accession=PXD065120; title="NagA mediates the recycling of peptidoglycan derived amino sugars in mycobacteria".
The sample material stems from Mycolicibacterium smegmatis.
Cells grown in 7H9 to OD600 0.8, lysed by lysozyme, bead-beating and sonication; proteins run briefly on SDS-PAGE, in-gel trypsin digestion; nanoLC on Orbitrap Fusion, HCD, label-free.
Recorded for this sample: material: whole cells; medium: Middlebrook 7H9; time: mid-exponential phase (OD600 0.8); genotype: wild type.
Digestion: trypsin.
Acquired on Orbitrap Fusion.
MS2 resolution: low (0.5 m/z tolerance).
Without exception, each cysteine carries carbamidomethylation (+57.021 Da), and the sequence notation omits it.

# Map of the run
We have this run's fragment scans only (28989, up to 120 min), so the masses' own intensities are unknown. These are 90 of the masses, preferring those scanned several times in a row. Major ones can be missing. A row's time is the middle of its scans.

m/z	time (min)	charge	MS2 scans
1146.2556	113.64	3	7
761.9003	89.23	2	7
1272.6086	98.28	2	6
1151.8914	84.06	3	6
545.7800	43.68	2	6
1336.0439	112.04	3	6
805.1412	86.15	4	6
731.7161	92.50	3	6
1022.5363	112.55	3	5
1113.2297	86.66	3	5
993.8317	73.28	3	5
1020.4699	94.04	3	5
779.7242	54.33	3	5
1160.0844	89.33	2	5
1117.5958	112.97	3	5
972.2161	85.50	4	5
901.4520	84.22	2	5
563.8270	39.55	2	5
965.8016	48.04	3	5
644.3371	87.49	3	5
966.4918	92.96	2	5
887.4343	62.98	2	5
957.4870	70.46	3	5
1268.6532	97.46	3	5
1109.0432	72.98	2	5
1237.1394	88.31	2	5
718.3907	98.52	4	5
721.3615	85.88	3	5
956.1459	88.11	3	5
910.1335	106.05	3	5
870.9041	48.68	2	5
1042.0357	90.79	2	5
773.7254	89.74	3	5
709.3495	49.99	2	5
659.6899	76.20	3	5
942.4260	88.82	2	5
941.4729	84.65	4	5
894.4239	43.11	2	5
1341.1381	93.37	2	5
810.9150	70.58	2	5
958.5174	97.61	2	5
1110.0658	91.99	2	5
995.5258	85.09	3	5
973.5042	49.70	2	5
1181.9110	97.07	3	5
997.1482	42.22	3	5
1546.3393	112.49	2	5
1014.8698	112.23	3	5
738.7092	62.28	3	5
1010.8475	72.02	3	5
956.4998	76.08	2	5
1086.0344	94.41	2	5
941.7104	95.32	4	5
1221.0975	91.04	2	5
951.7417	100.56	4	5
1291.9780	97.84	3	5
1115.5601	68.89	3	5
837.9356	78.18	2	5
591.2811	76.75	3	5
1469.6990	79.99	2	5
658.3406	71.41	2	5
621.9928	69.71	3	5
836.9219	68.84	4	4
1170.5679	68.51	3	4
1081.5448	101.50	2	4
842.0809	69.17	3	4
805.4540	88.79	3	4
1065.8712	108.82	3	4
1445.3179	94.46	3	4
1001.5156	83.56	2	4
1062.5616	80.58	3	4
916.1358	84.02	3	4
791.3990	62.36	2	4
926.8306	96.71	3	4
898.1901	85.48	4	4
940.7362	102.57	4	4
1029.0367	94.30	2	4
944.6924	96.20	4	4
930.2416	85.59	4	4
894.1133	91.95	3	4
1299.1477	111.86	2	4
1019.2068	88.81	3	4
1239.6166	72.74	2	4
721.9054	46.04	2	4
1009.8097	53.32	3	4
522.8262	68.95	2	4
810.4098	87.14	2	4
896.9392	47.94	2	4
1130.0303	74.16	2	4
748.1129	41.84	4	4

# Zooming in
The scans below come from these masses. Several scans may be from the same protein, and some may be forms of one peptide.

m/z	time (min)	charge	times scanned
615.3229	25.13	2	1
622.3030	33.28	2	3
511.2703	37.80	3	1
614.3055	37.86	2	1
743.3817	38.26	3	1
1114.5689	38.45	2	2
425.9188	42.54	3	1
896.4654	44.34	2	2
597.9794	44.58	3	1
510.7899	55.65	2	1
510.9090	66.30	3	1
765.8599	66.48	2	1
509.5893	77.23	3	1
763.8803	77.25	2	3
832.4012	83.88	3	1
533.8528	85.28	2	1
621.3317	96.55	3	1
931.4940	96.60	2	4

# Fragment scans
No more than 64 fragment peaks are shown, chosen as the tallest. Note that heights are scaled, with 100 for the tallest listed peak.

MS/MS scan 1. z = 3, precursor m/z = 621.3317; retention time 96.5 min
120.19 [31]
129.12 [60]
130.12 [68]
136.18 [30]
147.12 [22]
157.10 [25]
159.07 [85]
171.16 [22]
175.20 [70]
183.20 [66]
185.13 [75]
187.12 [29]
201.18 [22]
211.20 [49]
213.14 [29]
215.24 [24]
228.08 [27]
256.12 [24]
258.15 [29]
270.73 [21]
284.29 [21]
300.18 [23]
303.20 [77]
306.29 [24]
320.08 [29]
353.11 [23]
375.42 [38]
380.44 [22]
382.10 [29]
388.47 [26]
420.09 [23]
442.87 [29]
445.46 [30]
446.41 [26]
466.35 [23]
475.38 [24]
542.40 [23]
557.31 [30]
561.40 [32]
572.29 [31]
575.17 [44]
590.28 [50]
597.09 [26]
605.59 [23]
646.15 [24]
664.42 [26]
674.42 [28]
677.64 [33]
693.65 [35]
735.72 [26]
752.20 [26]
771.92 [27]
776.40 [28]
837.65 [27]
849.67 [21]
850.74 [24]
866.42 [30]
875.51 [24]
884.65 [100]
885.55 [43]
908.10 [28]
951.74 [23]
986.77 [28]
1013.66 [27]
Peak annotations:
175.20: y1+ +R
303.20: y2+ +Q
590.28: y5+ +GDD
776.40: y6+ +W
211.20: b2+ +LP
157.10: y1-H2O+
306.29: b3-H2O+
183.20: a2+
159.07: imm W
Likeliest peptide: LPLPPGTLPTVWGDDQR
Conf.: 0.90
Could also be: nothing close

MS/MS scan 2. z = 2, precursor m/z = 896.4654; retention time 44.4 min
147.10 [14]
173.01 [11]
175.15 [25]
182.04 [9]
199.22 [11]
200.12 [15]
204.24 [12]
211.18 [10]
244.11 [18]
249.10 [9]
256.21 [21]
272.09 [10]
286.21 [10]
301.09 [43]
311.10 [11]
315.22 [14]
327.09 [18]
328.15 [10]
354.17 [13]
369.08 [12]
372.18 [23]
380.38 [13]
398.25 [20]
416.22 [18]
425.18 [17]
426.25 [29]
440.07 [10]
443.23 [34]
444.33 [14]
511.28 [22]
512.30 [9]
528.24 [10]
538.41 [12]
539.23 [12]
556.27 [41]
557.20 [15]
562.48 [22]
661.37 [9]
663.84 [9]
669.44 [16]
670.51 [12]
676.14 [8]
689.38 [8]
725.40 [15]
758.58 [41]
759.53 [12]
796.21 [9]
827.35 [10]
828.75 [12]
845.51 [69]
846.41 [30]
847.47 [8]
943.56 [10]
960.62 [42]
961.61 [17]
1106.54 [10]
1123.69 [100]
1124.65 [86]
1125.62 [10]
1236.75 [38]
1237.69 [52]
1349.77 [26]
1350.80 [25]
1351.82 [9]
Peak annotations:
175.15: y1+ +R
661.37: y6+
758.58: y7+ +P
845.51: y8+ +S
960.62: y9+ +D
1123.69: y10+ +Y
1236.75: y11+ +I
1349.77: y12+ +L
173.01: b2+ +GD
301.09: b3+ +Q
372.18: b4+ +A
443.23: b5+ +A
556.27: b6+ +L
669.44: b7+ +I
286.21: y2-NH3+
943.56: y9-NH3+
1106.54: y10-NH3+
354.17: b4-H2O+
425.18: b5-H2O+
426.25: b5-NH3+
528.24: a6+
562.48: y5+ or y10++
557.20: b6+ isotope
759.53: y7+ isotope
846.41: y8+ isotope
961.61: y9+ isotope
1124.65: y10+ isotope
1350.80: y12+ isotope
Likeliest peptide: GDQAALIYDSPVTGTKR
Conf.: 0.99
Could also be: nothing close

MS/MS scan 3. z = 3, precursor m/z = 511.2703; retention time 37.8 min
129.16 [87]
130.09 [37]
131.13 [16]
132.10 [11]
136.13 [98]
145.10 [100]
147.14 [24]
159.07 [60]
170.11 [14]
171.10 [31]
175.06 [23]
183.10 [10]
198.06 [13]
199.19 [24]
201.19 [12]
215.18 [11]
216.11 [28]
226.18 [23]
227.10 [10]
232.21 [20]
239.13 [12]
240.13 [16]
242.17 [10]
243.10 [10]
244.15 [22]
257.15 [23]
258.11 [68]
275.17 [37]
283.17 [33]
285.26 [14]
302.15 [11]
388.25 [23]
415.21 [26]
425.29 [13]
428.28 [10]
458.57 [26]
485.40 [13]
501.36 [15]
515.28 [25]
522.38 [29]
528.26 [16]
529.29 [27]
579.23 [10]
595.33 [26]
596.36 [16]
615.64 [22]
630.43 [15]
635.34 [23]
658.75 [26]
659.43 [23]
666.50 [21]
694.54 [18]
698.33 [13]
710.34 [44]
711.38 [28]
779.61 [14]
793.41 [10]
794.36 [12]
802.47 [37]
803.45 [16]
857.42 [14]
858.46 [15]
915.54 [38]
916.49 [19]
Peak annotations:
147.14: y1+ +K
275.17: y2+ +Q
388.25: y3+ +I
501.36: y4+ +L
630.43: y5+ +E
802.47: y7+ +GD
915.54: y8+ +L
458.57: y8++
522.38: y9++ +K
615.64: y11++ +AD
694.54: y13++ +AS
145.10: b2+ +SG
216.11: b3+ +A
129.16: y1-H2O+
257.15: y2-H2O+
198.06: b3-H2O+
803.45: y7+ isotope
916.49: y8+ isotope
Likeliest peptide: SGASADKLGDELIQK
Conf.: 0.99
Could also be: nothing close

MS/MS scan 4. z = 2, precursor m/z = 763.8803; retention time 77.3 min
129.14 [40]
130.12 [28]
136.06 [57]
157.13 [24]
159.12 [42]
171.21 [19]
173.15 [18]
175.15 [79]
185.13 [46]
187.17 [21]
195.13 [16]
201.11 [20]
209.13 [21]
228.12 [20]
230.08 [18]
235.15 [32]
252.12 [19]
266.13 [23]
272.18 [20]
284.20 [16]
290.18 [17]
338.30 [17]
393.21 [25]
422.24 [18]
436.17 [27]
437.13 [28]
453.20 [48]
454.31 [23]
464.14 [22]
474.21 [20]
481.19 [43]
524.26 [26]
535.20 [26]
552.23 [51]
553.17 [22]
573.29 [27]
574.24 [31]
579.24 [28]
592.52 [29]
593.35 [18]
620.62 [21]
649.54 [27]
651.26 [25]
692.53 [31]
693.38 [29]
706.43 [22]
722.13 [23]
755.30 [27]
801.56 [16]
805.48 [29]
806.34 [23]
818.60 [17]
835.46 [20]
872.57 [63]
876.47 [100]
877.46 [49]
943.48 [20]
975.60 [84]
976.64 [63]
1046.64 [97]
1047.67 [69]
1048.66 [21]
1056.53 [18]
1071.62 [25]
Peak annotations:
175.15: y1+ +R
393.21: y3+ +SM
579.24: y4+ +W
692.53: y5+ +L
805.48: y6+ +L
876.47: y7+ +A
975.60: y8+ +V
1046.64: y9+ +A
592.52: y10++ +H
649.54: y12++ +GG
706.43: y13++ +N
230.08: b2+ +DN
481.19: b5+ +GGH
552.23: b6+ +A
651.26: b7+ +V
835.46: b9+ +AL
157.13: y1-H2O+
464.14: b5-NH3+
535.20: b6-NH3+
453.20: a5+
524.26: a6+
159.12: imm W
553.17: b6+ isotope
877.46: y7+ isotope
976.64: y8+ isotope
1047.67: y9+ isotope
Likeliest peptide: DNGGHAVALLWSMR
Conf.: 0.99
Could also be: nothing close

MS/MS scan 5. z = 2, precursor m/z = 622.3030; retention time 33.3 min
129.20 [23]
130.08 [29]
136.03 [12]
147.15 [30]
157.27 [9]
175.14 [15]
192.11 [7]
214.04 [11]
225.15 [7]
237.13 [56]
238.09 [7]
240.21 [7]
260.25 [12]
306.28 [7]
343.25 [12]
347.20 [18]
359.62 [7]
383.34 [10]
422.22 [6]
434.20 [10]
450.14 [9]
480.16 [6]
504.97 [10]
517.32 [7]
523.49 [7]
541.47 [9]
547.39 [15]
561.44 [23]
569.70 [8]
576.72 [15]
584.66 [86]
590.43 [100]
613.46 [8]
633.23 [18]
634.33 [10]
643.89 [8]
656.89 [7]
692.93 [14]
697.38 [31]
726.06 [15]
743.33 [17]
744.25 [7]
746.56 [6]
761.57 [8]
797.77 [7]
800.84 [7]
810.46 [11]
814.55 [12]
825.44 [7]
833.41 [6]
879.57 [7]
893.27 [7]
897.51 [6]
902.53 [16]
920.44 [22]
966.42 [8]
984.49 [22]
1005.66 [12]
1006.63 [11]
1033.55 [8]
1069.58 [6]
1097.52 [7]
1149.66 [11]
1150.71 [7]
Peak annotations:
147.15: y1+ +K
260.25: y2+ +L
347.20: y3+ +S
434.20: y4+ +S
547.39: y5+ +L
825.44: y7+ +YD
697.38: b5+
810.46: b6+ +L
897.51: b7+ +S
984.49: b8+ +S
1097.52: b9+ +L
129.20: y1-H2O+
130.08: y1-NH3+
966.42: b8-H2O+
1069.58: a9+
613.46: parent-H2O++
136.03: imm Y
Likeliest peptide: M(+15.99)RDYDLSSLK
Conf.: 0.98
Could also be: nothing close

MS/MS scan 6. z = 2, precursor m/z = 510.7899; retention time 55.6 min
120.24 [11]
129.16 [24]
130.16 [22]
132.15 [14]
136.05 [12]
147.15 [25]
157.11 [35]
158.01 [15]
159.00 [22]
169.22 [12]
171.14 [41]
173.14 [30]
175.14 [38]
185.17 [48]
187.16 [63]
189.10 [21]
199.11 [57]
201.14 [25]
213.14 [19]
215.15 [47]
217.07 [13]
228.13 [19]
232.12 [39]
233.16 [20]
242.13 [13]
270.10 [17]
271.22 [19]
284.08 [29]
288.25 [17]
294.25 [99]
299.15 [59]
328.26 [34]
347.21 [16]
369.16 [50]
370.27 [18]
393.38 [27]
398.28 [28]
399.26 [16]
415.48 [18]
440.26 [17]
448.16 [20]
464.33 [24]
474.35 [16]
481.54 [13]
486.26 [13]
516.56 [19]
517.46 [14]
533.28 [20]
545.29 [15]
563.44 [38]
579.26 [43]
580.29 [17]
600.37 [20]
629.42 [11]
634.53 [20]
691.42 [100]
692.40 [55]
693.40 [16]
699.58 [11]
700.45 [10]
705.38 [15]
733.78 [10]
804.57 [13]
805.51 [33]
Peak annotations:
147.15: y1+ +K
294.25: y2+ +F
393.38: y3+ +V
464.33: y4+ +A
563.44: y5+ +V
634.53: y6+ +A
691.42: y7+ +G
804.57: y8+ +I
217.07: b2+ +ES
129.16: y1-H2O+
199.11: b2-H2O+
369.16: b4-H2O+
440.26: b5-H2O+
189.10: a2+
120.24: imm F
370.27: b4-H2O+ isotope
692.40: y7+ isotope
Likeliest peptide: ESIGAVAVFK
Conf.: 0.99
Could also be: nothing close

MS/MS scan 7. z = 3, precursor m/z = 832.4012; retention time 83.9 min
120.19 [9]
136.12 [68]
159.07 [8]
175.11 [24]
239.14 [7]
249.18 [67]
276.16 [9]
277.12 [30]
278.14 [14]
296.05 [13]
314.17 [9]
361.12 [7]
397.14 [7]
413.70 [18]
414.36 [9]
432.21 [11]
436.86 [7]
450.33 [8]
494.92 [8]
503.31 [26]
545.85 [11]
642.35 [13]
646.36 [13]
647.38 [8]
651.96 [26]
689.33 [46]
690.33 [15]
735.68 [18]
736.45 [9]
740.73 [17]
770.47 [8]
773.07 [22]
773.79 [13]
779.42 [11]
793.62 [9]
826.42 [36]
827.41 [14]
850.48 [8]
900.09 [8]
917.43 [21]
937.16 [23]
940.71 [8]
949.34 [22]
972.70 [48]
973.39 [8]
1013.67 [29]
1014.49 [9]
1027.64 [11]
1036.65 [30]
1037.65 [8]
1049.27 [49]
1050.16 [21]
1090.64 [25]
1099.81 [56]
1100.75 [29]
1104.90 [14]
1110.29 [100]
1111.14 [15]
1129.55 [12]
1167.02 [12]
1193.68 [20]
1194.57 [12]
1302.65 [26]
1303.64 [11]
Peak annotations:
175.11: y1+ +R
361.12: y2+ +W
432.21: y3+ +A
503.31: y4+ +A
689.33: y5+ +W
826.42: y6+ +H
413.70: y6++
1090.64: y8+ +TY
545.85: y8++
1302.65: y10+ +PD
651.96: y10++
937.16: y15++
972.70: y16++ +A
1036.65: y17++ +Q
1110.29: y18++ +F
1167.02: y19++ +L
277.12: b2+ +YL
1193.68: b10+
1027.64: y17-H2O++
249.18: a2+
120.19: imm F
136.12: imm Y
159.07: imm W
690.33: y5+ isotope
827.41: y6+ isotope
1194.57: b10+ isotope
1303.64: y10+ isotope
Likeliest peptide: YLFQAGERLDPDTYHWAAWR
Conf.: 0.99
Could also be: nothing close

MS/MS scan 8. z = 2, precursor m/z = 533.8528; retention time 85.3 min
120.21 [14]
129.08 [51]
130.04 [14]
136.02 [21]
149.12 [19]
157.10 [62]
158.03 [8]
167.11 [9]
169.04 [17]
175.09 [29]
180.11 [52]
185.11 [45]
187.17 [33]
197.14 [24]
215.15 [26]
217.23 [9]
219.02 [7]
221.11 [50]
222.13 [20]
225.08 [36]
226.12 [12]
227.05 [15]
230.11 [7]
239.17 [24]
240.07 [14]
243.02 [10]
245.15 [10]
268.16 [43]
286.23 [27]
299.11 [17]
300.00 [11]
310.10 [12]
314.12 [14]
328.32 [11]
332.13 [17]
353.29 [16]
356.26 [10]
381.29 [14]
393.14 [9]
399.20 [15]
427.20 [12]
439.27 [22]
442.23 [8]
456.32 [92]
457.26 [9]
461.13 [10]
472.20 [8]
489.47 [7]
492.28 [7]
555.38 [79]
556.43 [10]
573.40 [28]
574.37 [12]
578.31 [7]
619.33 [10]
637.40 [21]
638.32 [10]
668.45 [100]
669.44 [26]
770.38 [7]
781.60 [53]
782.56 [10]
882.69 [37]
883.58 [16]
Peak annotations:
175.09: y1+ +R
456.32: y4+ +PAL
555.38: y5+ +V
668.45: y6+ +L
781.60: y7+ +L
882.69: y8+ +T
185.11: b2+ +AL
286.23: b3+ +T
399.20: b4+ +L
439.27: y4-NH3+
489.47: y9-H2O++
167.11: b2-H2O+
268.16: b3-H2O+
381.29: b4-H2O+
157.10: a2+
457.26: y4+ isotope
556.43: y5+ isotope
669.44: y6+ isotope
782.56: y7+ isotope
883.58: y8+ isotope
Likeliest peptide: ALTLLVPALR
Conf.: 0.99
Could also be: nothing close

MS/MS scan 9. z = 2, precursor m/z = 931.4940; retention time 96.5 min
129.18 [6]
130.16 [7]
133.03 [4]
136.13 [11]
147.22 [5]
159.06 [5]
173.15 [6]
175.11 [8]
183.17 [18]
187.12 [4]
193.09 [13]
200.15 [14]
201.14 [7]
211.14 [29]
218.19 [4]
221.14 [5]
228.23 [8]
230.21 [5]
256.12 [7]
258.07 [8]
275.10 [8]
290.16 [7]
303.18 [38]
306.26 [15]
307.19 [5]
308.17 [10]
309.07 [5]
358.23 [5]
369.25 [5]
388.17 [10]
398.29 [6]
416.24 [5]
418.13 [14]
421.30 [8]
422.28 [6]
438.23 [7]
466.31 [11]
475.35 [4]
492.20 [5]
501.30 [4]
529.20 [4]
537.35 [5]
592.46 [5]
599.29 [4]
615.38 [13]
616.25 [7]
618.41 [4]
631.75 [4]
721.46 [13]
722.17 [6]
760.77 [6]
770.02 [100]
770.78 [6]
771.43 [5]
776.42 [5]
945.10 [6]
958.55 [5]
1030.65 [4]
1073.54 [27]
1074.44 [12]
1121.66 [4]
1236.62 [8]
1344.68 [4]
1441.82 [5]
Same neutral mass as scan 1, at another charge and at about the same time. The peaks in common include scan 1's b2+, y1+, y2+ and y6+.
Peak annotations:
175.11: y1+ +R
303.18: y2+ +Q
418.13: y3+ +D
776.42: y6+ +WGD
1073.54: y9+ +PTV
537.35: y9++
1344.68: y12+ +GTL
1441.82: y13+ +P
721.46: y13++
770.02: y14++ +P
211.14: b2+ +LP
421.30: b4+ +LP
958.55: y8-H2O+
193.09: b2-H2O+
306.26: b3-H2O+
501.30: b5-NH3+
771.43: b8-H2O+
183.17: a2+
159.06: imm W
1074.44: y9+ isotope
Likeliest peptide: LPLPPGTLPTVWGDDQR
Conf.: 0.99
Could also be: nothing close

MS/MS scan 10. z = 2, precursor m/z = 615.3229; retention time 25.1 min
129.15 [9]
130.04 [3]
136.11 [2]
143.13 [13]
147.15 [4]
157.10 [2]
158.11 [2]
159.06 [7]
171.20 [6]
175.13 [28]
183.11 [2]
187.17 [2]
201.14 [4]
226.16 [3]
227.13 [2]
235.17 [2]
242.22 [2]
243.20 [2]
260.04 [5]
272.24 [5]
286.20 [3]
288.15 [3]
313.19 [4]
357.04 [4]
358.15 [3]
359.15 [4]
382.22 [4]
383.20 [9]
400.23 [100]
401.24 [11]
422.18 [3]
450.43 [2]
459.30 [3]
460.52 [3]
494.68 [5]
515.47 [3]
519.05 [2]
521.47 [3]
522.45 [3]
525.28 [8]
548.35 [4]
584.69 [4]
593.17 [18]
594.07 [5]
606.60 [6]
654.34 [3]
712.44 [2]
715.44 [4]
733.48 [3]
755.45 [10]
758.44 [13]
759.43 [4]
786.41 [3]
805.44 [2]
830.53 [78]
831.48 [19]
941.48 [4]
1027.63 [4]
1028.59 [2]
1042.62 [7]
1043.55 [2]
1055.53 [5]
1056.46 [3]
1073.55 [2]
Peak annotations:
175.13: y1+ +R
400.23: y3+ +PQ
171.20: b2+ +AV
272.24: b3+ +T
715.44: b6+ +WTR
830.53: b7+ +D
1055.53: b9+ +PQ
157.10: y1-H2O+
158.11: y1-NH3+
286.20: y2-NH3+
382.22: y3-H2O+
383.20: y3-NH3+
654.34: y5-NH3+
755.45: y6-NH3+
941.48: y7-NH3+
1042.62: y8-NH3+
143.13: a2+
159.06: imm W
401.24: y3+ isotope
831.48: b7+ isotope
1043.55: y8-NH3+ isotope
1056.46: b9+ isotope
Likeliest peptide: AVTWTRDPQR
Conf.: 0.99
Could also be: nothing close

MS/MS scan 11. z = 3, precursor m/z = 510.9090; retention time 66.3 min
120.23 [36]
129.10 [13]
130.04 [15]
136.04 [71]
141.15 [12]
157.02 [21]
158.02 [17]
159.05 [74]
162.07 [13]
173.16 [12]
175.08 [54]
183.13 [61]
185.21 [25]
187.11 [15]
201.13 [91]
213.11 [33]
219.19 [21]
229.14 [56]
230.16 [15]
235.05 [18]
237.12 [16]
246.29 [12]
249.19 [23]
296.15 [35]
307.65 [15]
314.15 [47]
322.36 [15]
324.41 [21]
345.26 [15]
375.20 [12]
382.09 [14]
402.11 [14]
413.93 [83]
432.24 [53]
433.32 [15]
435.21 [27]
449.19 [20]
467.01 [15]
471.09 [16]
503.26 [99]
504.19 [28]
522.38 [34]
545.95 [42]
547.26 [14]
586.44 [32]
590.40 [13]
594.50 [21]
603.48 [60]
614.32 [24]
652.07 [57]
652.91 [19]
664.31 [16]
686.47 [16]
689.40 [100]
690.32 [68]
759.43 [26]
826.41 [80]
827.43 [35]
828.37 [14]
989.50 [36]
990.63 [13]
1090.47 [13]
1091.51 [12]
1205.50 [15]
Compared with scan 7, the neutral mass is about 964.48 Da lighter. Shared peaks include that scan's y3+, y4+, y5+, y6+, y6++, y8+, y8++ and y10++. Shifted by that mass: scan 7's b10+ to 229.14 (b2+ here).
Peak annotations:
175.08: y1+ +R
432.24: y3+ +AW
503.26: y4+ +A
689.40: y5+ +W
345.26: y5++
826.41: y6+ +H
413.93: y6++
989.50: y7+ +Y
1090.47: y8+ +T
545.95: y8++
1205.50: y9+ +D
603.48: y9++
652.07: y10++ +P
435.21: y10+++
229.14: b2+ +LD
157.02: y1-H2O+
201.13: a2+
136.04: imm Y
159.05: imm W
433.32: y3+ isotope
504.19: y4+ isotope
827.43: y6+ isotope
990.63: y7+ isotope
Likeliest peptide: LDPDTYHWAAWR
Conf.: 0.99
Could also be: nothing close

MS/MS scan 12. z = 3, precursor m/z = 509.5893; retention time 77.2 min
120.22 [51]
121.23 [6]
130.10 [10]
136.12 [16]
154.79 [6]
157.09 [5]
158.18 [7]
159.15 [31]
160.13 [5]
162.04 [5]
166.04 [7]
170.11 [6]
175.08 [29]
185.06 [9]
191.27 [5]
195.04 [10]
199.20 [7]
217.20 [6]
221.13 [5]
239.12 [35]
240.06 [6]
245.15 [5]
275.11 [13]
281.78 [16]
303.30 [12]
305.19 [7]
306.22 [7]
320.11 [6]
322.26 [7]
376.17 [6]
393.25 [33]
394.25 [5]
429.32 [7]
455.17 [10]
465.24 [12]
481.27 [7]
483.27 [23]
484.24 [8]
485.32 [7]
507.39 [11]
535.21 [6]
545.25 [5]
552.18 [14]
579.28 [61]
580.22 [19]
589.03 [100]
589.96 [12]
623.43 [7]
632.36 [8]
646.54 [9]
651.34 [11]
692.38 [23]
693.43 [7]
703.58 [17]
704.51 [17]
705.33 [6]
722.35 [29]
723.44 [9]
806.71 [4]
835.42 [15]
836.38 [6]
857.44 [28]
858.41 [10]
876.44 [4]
Same neutral mass as scan 4, in a different charge state and at about the same time. Shared peaks include scan 4's b6+, b7+, b9+, y1+, y3+, y4+, y5+ and y7+.
Peak annotations:
175.08: y1+ +R
306.22: y2+ +M
393.25: y3+ +S
579.28: y4+ +W
692.38: y5+ +L
876.44: y7+ +AL
481.27: b5+
552.18: b6+ +A
651.34: b7+ +V
722.35: b8+ +A
835.42: b9+ +L
157.09: y1-H2O+
158.18: y1-NH3+
376.17: y3-NH3+
535.21: b6-NH3+
159.15: imm W
394.25: y3+ isotope
580.22: y4+ isotope
693.43: y5+ isotope
723.44: b8+ isotope
836.38: b9+ isotope
Likeliest peptide: DNGGHAVALLWSMR
Conf.: 0.99
Could also be: nothing close

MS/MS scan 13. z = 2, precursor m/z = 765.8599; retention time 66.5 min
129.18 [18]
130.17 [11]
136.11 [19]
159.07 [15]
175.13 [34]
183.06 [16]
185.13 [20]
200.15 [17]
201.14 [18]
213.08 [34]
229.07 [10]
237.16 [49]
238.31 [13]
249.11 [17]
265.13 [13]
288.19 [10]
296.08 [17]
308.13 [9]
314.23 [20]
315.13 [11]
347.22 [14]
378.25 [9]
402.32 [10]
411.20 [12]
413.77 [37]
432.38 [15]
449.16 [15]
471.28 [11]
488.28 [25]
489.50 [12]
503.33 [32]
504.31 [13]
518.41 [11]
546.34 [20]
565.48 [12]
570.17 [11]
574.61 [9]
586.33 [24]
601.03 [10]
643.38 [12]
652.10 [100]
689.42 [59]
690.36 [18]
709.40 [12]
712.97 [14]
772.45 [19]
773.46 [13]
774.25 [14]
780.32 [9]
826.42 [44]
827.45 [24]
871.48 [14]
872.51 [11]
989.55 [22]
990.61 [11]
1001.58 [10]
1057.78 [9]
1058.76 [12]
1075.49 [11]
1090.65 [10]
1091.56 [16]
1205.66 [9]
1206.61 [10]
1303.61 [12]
Same neutral mass as scan 11, at another charge and at about the same time. The peaks in common include scan 11's y4+, y5+, y6+, y6++, y7+, y8+, y9+ and y10++.
Peak annotations:
175.13: y1+ +R
432.38: y3+ +AW
503.33: y4+ +A
689.42: y5+ +W
826.42: y6+ +H
413.77: y6++
989.55: y7+ +Y
1090.65: y8+ +T
1205.66: y9+ +D
652.10: y10++ +P
709.40: y11++ +D
229.07: b2+ +LD
308.13: b3-H2O+
201.14: a2+
136.11: imm Y
159.07: imm W
504.31: y4+ isotope
690.36: y5+ isotope
827.45: y6+ isotope
990.61: y7+ isotope
Likeliest peptide: LDPDTYHWAAWR
Conf.: 0.99
Could also be: nothing close

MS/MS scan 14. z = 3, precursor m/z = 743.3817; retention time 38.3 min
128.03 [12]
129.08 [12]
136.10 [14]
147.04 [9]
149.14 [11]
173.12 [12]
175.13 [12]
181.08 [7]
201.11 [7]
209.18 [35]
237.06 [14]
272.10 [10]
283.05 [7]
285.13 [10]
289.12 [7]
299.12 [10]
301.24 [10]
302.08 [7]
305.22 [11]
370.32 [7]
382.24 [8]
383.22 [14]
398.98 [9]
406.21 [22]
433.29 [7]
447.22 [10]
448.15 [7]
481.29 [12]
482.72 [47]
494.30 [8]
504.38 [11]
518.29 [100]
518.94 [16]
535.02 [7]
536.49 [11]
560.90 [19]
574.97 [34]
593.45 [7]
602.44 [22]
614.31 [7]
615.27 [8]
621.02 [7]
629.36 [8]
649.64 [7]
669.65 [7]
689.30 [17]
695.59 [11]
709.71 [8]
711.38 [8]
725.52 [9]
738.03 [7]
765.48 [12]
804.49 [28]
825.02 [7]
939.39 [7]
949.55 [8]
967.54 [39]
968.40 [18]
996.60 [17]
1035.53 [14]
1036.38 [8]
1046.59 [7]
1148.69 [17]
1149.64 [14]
Peak annotations:
147.04: y1+ +K
305.22: y3+ +GT
406.21: y4+ +T
602.44: y6+ +PV
689.30: y7+ +S
804.49: y8+ +D
967.54: y9+ +Y
996.60: y19++
237.06: b2+ +HV
593.45: b5+ +AER
765.48: b7+ +GD
383.22: b7++
447.22: b8++ +Q
482.72: b9++ +A
1035.53: b10+ +A
518.29: b10++
1148.69: b11+ +L
574.97: b11++
949.55: y9-H2O+
209.18: a2+
136.10: imm Y
968.40: y9+ isotope
1036.38: b10+ isotope
1149.64: b11+ isotope
Likeliest peptide: HVAERGDQAALIYDSPVTGTK
Conf.: 0.99
Could also be: nothing close

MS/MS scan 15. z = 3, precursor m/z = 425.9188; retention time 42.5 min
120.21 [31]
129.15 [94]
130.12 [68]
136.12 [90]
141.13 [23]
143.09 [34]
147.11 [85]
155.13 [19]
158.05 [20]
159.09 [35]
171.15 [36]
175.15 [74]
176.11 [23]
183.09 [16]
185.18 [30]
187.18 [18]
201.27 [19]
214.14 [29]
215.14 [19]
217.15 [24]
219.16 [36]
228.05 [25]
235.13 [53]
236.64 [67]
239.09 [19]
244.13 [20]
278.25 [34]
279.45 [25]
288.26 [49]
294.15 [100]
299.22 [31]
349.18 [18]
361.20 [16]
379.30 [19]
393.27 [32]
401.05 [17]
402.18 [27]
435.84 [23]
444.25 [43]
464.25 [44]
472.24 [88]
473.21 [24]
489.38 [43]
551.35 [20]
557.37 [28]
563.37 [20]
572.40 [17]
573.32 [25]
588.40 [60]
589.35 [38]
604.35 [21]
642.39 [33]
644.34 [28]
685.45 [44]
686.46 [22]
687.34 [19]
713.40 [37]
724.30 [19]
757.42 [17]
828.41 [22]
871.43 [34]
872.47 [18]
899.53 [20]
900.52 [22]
Against scan 6, the neutral mass is about 255.17 Da heavier. The peaks in common include that scan's y1+, y2+, y3+, y4+ and y5+. Moved by the same mass: that scan's b2+ to 472.24 (b4+ here).
Peak annotations:
147.11: y1+ +K
294.15: y2+ +F
393.27: y3+ +V
464.25: y4+ +A
563.37: y5+ +V
472.24: b4+
236.64: b4++
642.39: b6+ +IG
713.40: b7+ +A
129.15: y1-H2O+
557.37: a5+
120.21: imm F
473.21: b4+ isotope
Likeliest peptide: VRESIGAVAVFK
Conf.: 0.99
Could also be: nothing close

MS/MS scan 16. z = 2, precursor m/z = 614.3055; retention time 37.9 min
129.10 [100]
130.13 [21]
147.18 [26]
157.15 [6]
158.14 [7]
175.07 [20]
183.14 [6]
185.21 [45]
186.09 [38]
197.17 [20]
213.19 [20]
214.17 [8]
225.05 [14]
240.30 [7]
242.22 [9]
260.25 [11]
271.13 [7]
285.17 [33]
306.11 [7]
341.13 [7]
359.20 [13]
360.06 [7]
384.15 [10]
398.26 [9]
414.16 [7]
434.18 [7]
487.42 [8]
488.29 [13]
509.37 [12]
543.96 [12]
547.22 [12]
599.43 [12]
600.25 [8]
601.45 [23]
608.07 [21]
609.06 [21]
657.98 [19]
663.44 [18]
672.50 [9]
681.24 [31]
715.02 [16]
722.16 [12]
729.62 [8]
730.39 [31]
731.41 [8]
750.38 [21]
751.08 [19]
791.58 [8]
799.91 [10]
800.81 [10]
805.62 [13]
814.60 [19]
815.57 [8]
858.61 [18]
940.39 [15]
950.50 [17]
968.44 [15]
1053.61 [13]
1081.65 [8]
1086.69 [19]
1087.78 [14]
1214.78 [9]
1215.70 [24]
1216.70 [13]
Against scan 5, this peptide measures about 15.99 Da lighter. Shared peaks include scan 5's y1+, y2+, y4+ and y5+. Shifted by that mass: scan 5's b5+ to 681.24, b8+ to 968.44, b9+ to 1081.65.
Peak annotations:
147.18: y1+ +K
260.25: y2+ +L
434.18: y4+ +SS
547.22: y5+ +L
940.39: y8+ +DYD
681.24: b5+
341.13: b5++
968.44: b8+ +LSS
1081.65: b9+ +L
129.10: y1-H2O+
242.22: y2-H2O+
271.13: b2-NH3+
950.50: b8-H2O+
Likeliest peptide: MRDYDLSSLK
Conf.: 0.90
Could also be: nothing close

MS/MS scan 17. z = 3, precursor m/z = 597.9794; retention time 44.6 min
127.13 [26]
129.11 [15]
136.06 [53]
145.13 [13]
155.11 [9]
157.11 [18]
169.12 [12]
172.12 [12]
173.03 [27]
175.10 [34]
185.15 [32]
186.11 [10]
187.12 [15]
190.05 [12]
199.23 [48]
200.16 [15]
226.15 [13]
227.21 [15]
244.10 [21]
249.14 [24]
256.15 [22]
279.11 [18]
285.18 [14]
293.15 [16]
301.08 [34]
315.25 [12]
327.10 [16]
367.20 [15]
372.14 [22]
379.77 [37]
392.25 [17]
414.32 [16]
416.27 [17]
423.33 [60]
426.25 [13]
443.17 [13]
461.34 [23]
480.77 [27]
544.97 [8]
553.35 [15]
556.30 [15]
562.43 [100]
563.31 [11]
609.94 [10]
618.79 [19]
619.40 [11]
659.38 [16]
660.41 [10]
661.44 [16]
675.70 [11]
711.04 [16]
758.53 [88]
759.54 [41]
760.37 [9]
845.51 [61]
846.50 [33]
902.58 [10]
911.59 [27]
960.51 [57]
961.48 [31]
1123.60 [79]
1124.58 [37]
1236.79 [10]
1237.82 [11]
Same neutral mass as scan 2, at another charge and at about the same time. Shared peaks include scan 2's b6+, y1+, y6+, y7+, y8+, y9+, y10+ and y11+.
Peak annotations:
175.10: y1+ +R
461.34: y4+ +GTK
661.44: y6+ +VT
758.53: y7+ +P
379.77: y7++
845.51: y8+ +S
423.33: y8++
960.51: y9+ +D
480.77: y9++
1123.60: y10+ +Y
1236.79: y11+ +I
618.79: y11++
675.70: y12++ +L
711.04: y13++ +A
173.03: b2+ +GD
301.08: b3+ +Q
372.14: b4+ +A
443.17: b5+ +A
556.30: b6+ +L
157.11: y1-H2O+
285.18: y2-H2O+
414.32: y8-H2O++
553.35: y10-H2O++
609.94: y11-H2O++
155.11: b2-H2O+
426.25: b5-NH3+
145.13: a2+
562.43: y5+ or y10++
136.06: imm Y
759.54: y7+ isotope
846.50: y8+ isotope
961.48: y9+ isotope
1124.58: y10+ isotope
Likeliest peptide: GDQAALIYDSPVTGTKR
Conf.: 0.99
Could also be: nothing close

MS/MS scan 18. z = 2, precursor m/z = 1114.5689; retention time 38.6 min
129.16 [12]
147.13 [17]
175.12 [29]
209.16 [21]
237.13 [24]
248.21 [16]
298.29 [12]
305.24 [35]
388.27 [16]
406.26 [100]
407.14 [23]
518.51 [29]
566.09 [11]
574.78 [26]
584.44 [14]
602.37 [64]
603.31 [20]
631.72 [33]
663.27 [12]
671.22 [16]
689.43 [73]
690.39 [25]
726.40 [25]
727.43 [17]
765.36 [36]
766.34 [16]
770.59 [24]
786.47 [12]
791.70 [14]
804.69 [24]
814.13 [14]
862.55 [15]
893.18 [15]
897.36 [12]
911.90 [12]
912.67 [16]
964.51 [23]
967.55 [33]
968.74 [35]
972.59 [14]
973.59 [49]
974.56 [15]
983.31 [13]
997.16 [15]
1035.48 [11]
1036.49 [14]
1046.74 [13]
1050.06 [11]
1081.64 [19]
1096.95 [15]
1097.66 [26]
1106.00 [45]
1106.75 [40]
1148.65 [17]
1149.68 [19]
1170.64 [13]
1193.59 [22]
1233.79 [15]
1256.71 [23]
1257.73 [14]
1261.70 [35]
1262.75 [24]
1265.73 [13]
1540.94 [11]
Same neutral mass as scan 14, at another charge and at about the same time. Recurring here: scan 14's b11+, b11++, y1+, y3+, y4+, y6+, y7+ and y9+.
Peak annotations:
147.13: y1+ +K
248.21: y2+ +T
305.24: y3+ +G
406.26: y4+ +T
602.37: y6+ +PV
689.43: y7+ +S
967.55: y9+ +YD
1193.59: y11+ +LI
237.13: b2+ +HV
765.36: b7+
964.51: b9+ +QA
1035.48: b10+ +A
518.51: b10++
1148.65: b11+ +L
574.78: b11++
1261.70: b12+ +I
631.72: b12++
770.59: b14++ +YD
814.13: b15++ +S
862.55: b16++ +P
129.16: y1-H2O+
388.27: y4-H2O+
584.44: y6-H2O+
786.47: y8-H2O+
209.16: a2+
1106.00: parent-H2O++
407.14: y4+ isotope
603.31: y6+ isotope
690.39: y7+ isotope
766.34: b7+ isotope
1262.75: b12+ isotope
Likeliest peptide: HVAERGDQAALIYDSPVTGTK
Conf.: 0.99
Could also be: nothing close

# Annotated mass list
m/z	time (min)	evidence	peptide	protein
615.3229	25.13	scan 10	AVTWTRDPQR	AMP-dependent synthetase and ligase (I7FS83)
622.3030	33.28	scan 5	M(+15.99)RDYDLSSLK	AMP-dependent synthetase and ligase (I7FS83)
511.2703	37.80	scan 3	SGASADKLGDELIQK	AMP-dependent synthetase and ligase (I7FS83)
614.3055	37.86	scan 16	MRDYDLSSLK	AMP-dependent synthetase and ligase (I7FS83)
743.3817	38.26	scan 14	HVAERGDQAALIYDSPVTGTK	AMP-dependent synthetase and ligase (I7FS83)
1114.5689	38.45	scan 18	HVAERGDQAALIYDSPVTGTK	AMP-dependent synthetase and ligase (I7FS83)
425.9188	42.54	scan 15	VRESIGAVAVFK	AMP-dependent synthetase and ligase (I7FS83)
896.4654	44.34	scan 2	GDQAALIYDSPVTGTKR	AMP-dependent synthetase and ligase (I7FS83)
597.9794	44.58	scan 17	GDQAALIYDSPVTGTKR	AMP-dependent synthetase and ligase (I7FS83)
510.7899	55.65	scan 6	ESIGAVAVFK	AMP-dependent synthetase and ligase (I7FS83)
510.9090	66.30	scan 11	LDPDTYHWAAWR	AMP-dependent synthetase and ligase (I7FS83)
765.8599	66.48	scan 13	LDPDTYHWAAWR	AMP-dependent synthetase and ligase (I7FS83)
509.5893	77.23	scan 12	DNGGHAVALLWSMR	AMP-dependent synthetase and ligase (I7FS83)
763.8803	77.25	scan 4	DNGGHAVALLWSMR	AMP-dependent synthetase and ligase (I7FS83)
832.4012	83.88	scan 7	YLFQAGERLDPDTYHWAAWR	AMP-dependent synthetase and ligase (I7FS83)
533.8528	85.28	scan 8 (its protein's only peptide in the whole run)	ALTLLVPALR	dITP/XTP pyrophosphatase (I7GD46) (rests on one peptide)
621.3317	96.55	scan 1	LPLPPGTLPTVWGDDQR	AMP-dependent synthetase and ligase (I7FS83)
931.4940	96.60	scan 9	LPLPPGTLPTVWGDDQR	AMP-dependent synthetase and ligase (I7FS83)

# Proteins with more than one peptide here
- Scans 1, 2, 3, 4, 5, 6, 7, 9, 10, 11, 12, 13, 14, 15, 16, 17 and 18: 11 peptides of AMP-dependent synthetase and ligase (MSMEI_5255, I7FS83). These scans cover residues 25-34, 62-83, 252-265, 350-379, 445-461 and 545-571 of its 623 residues.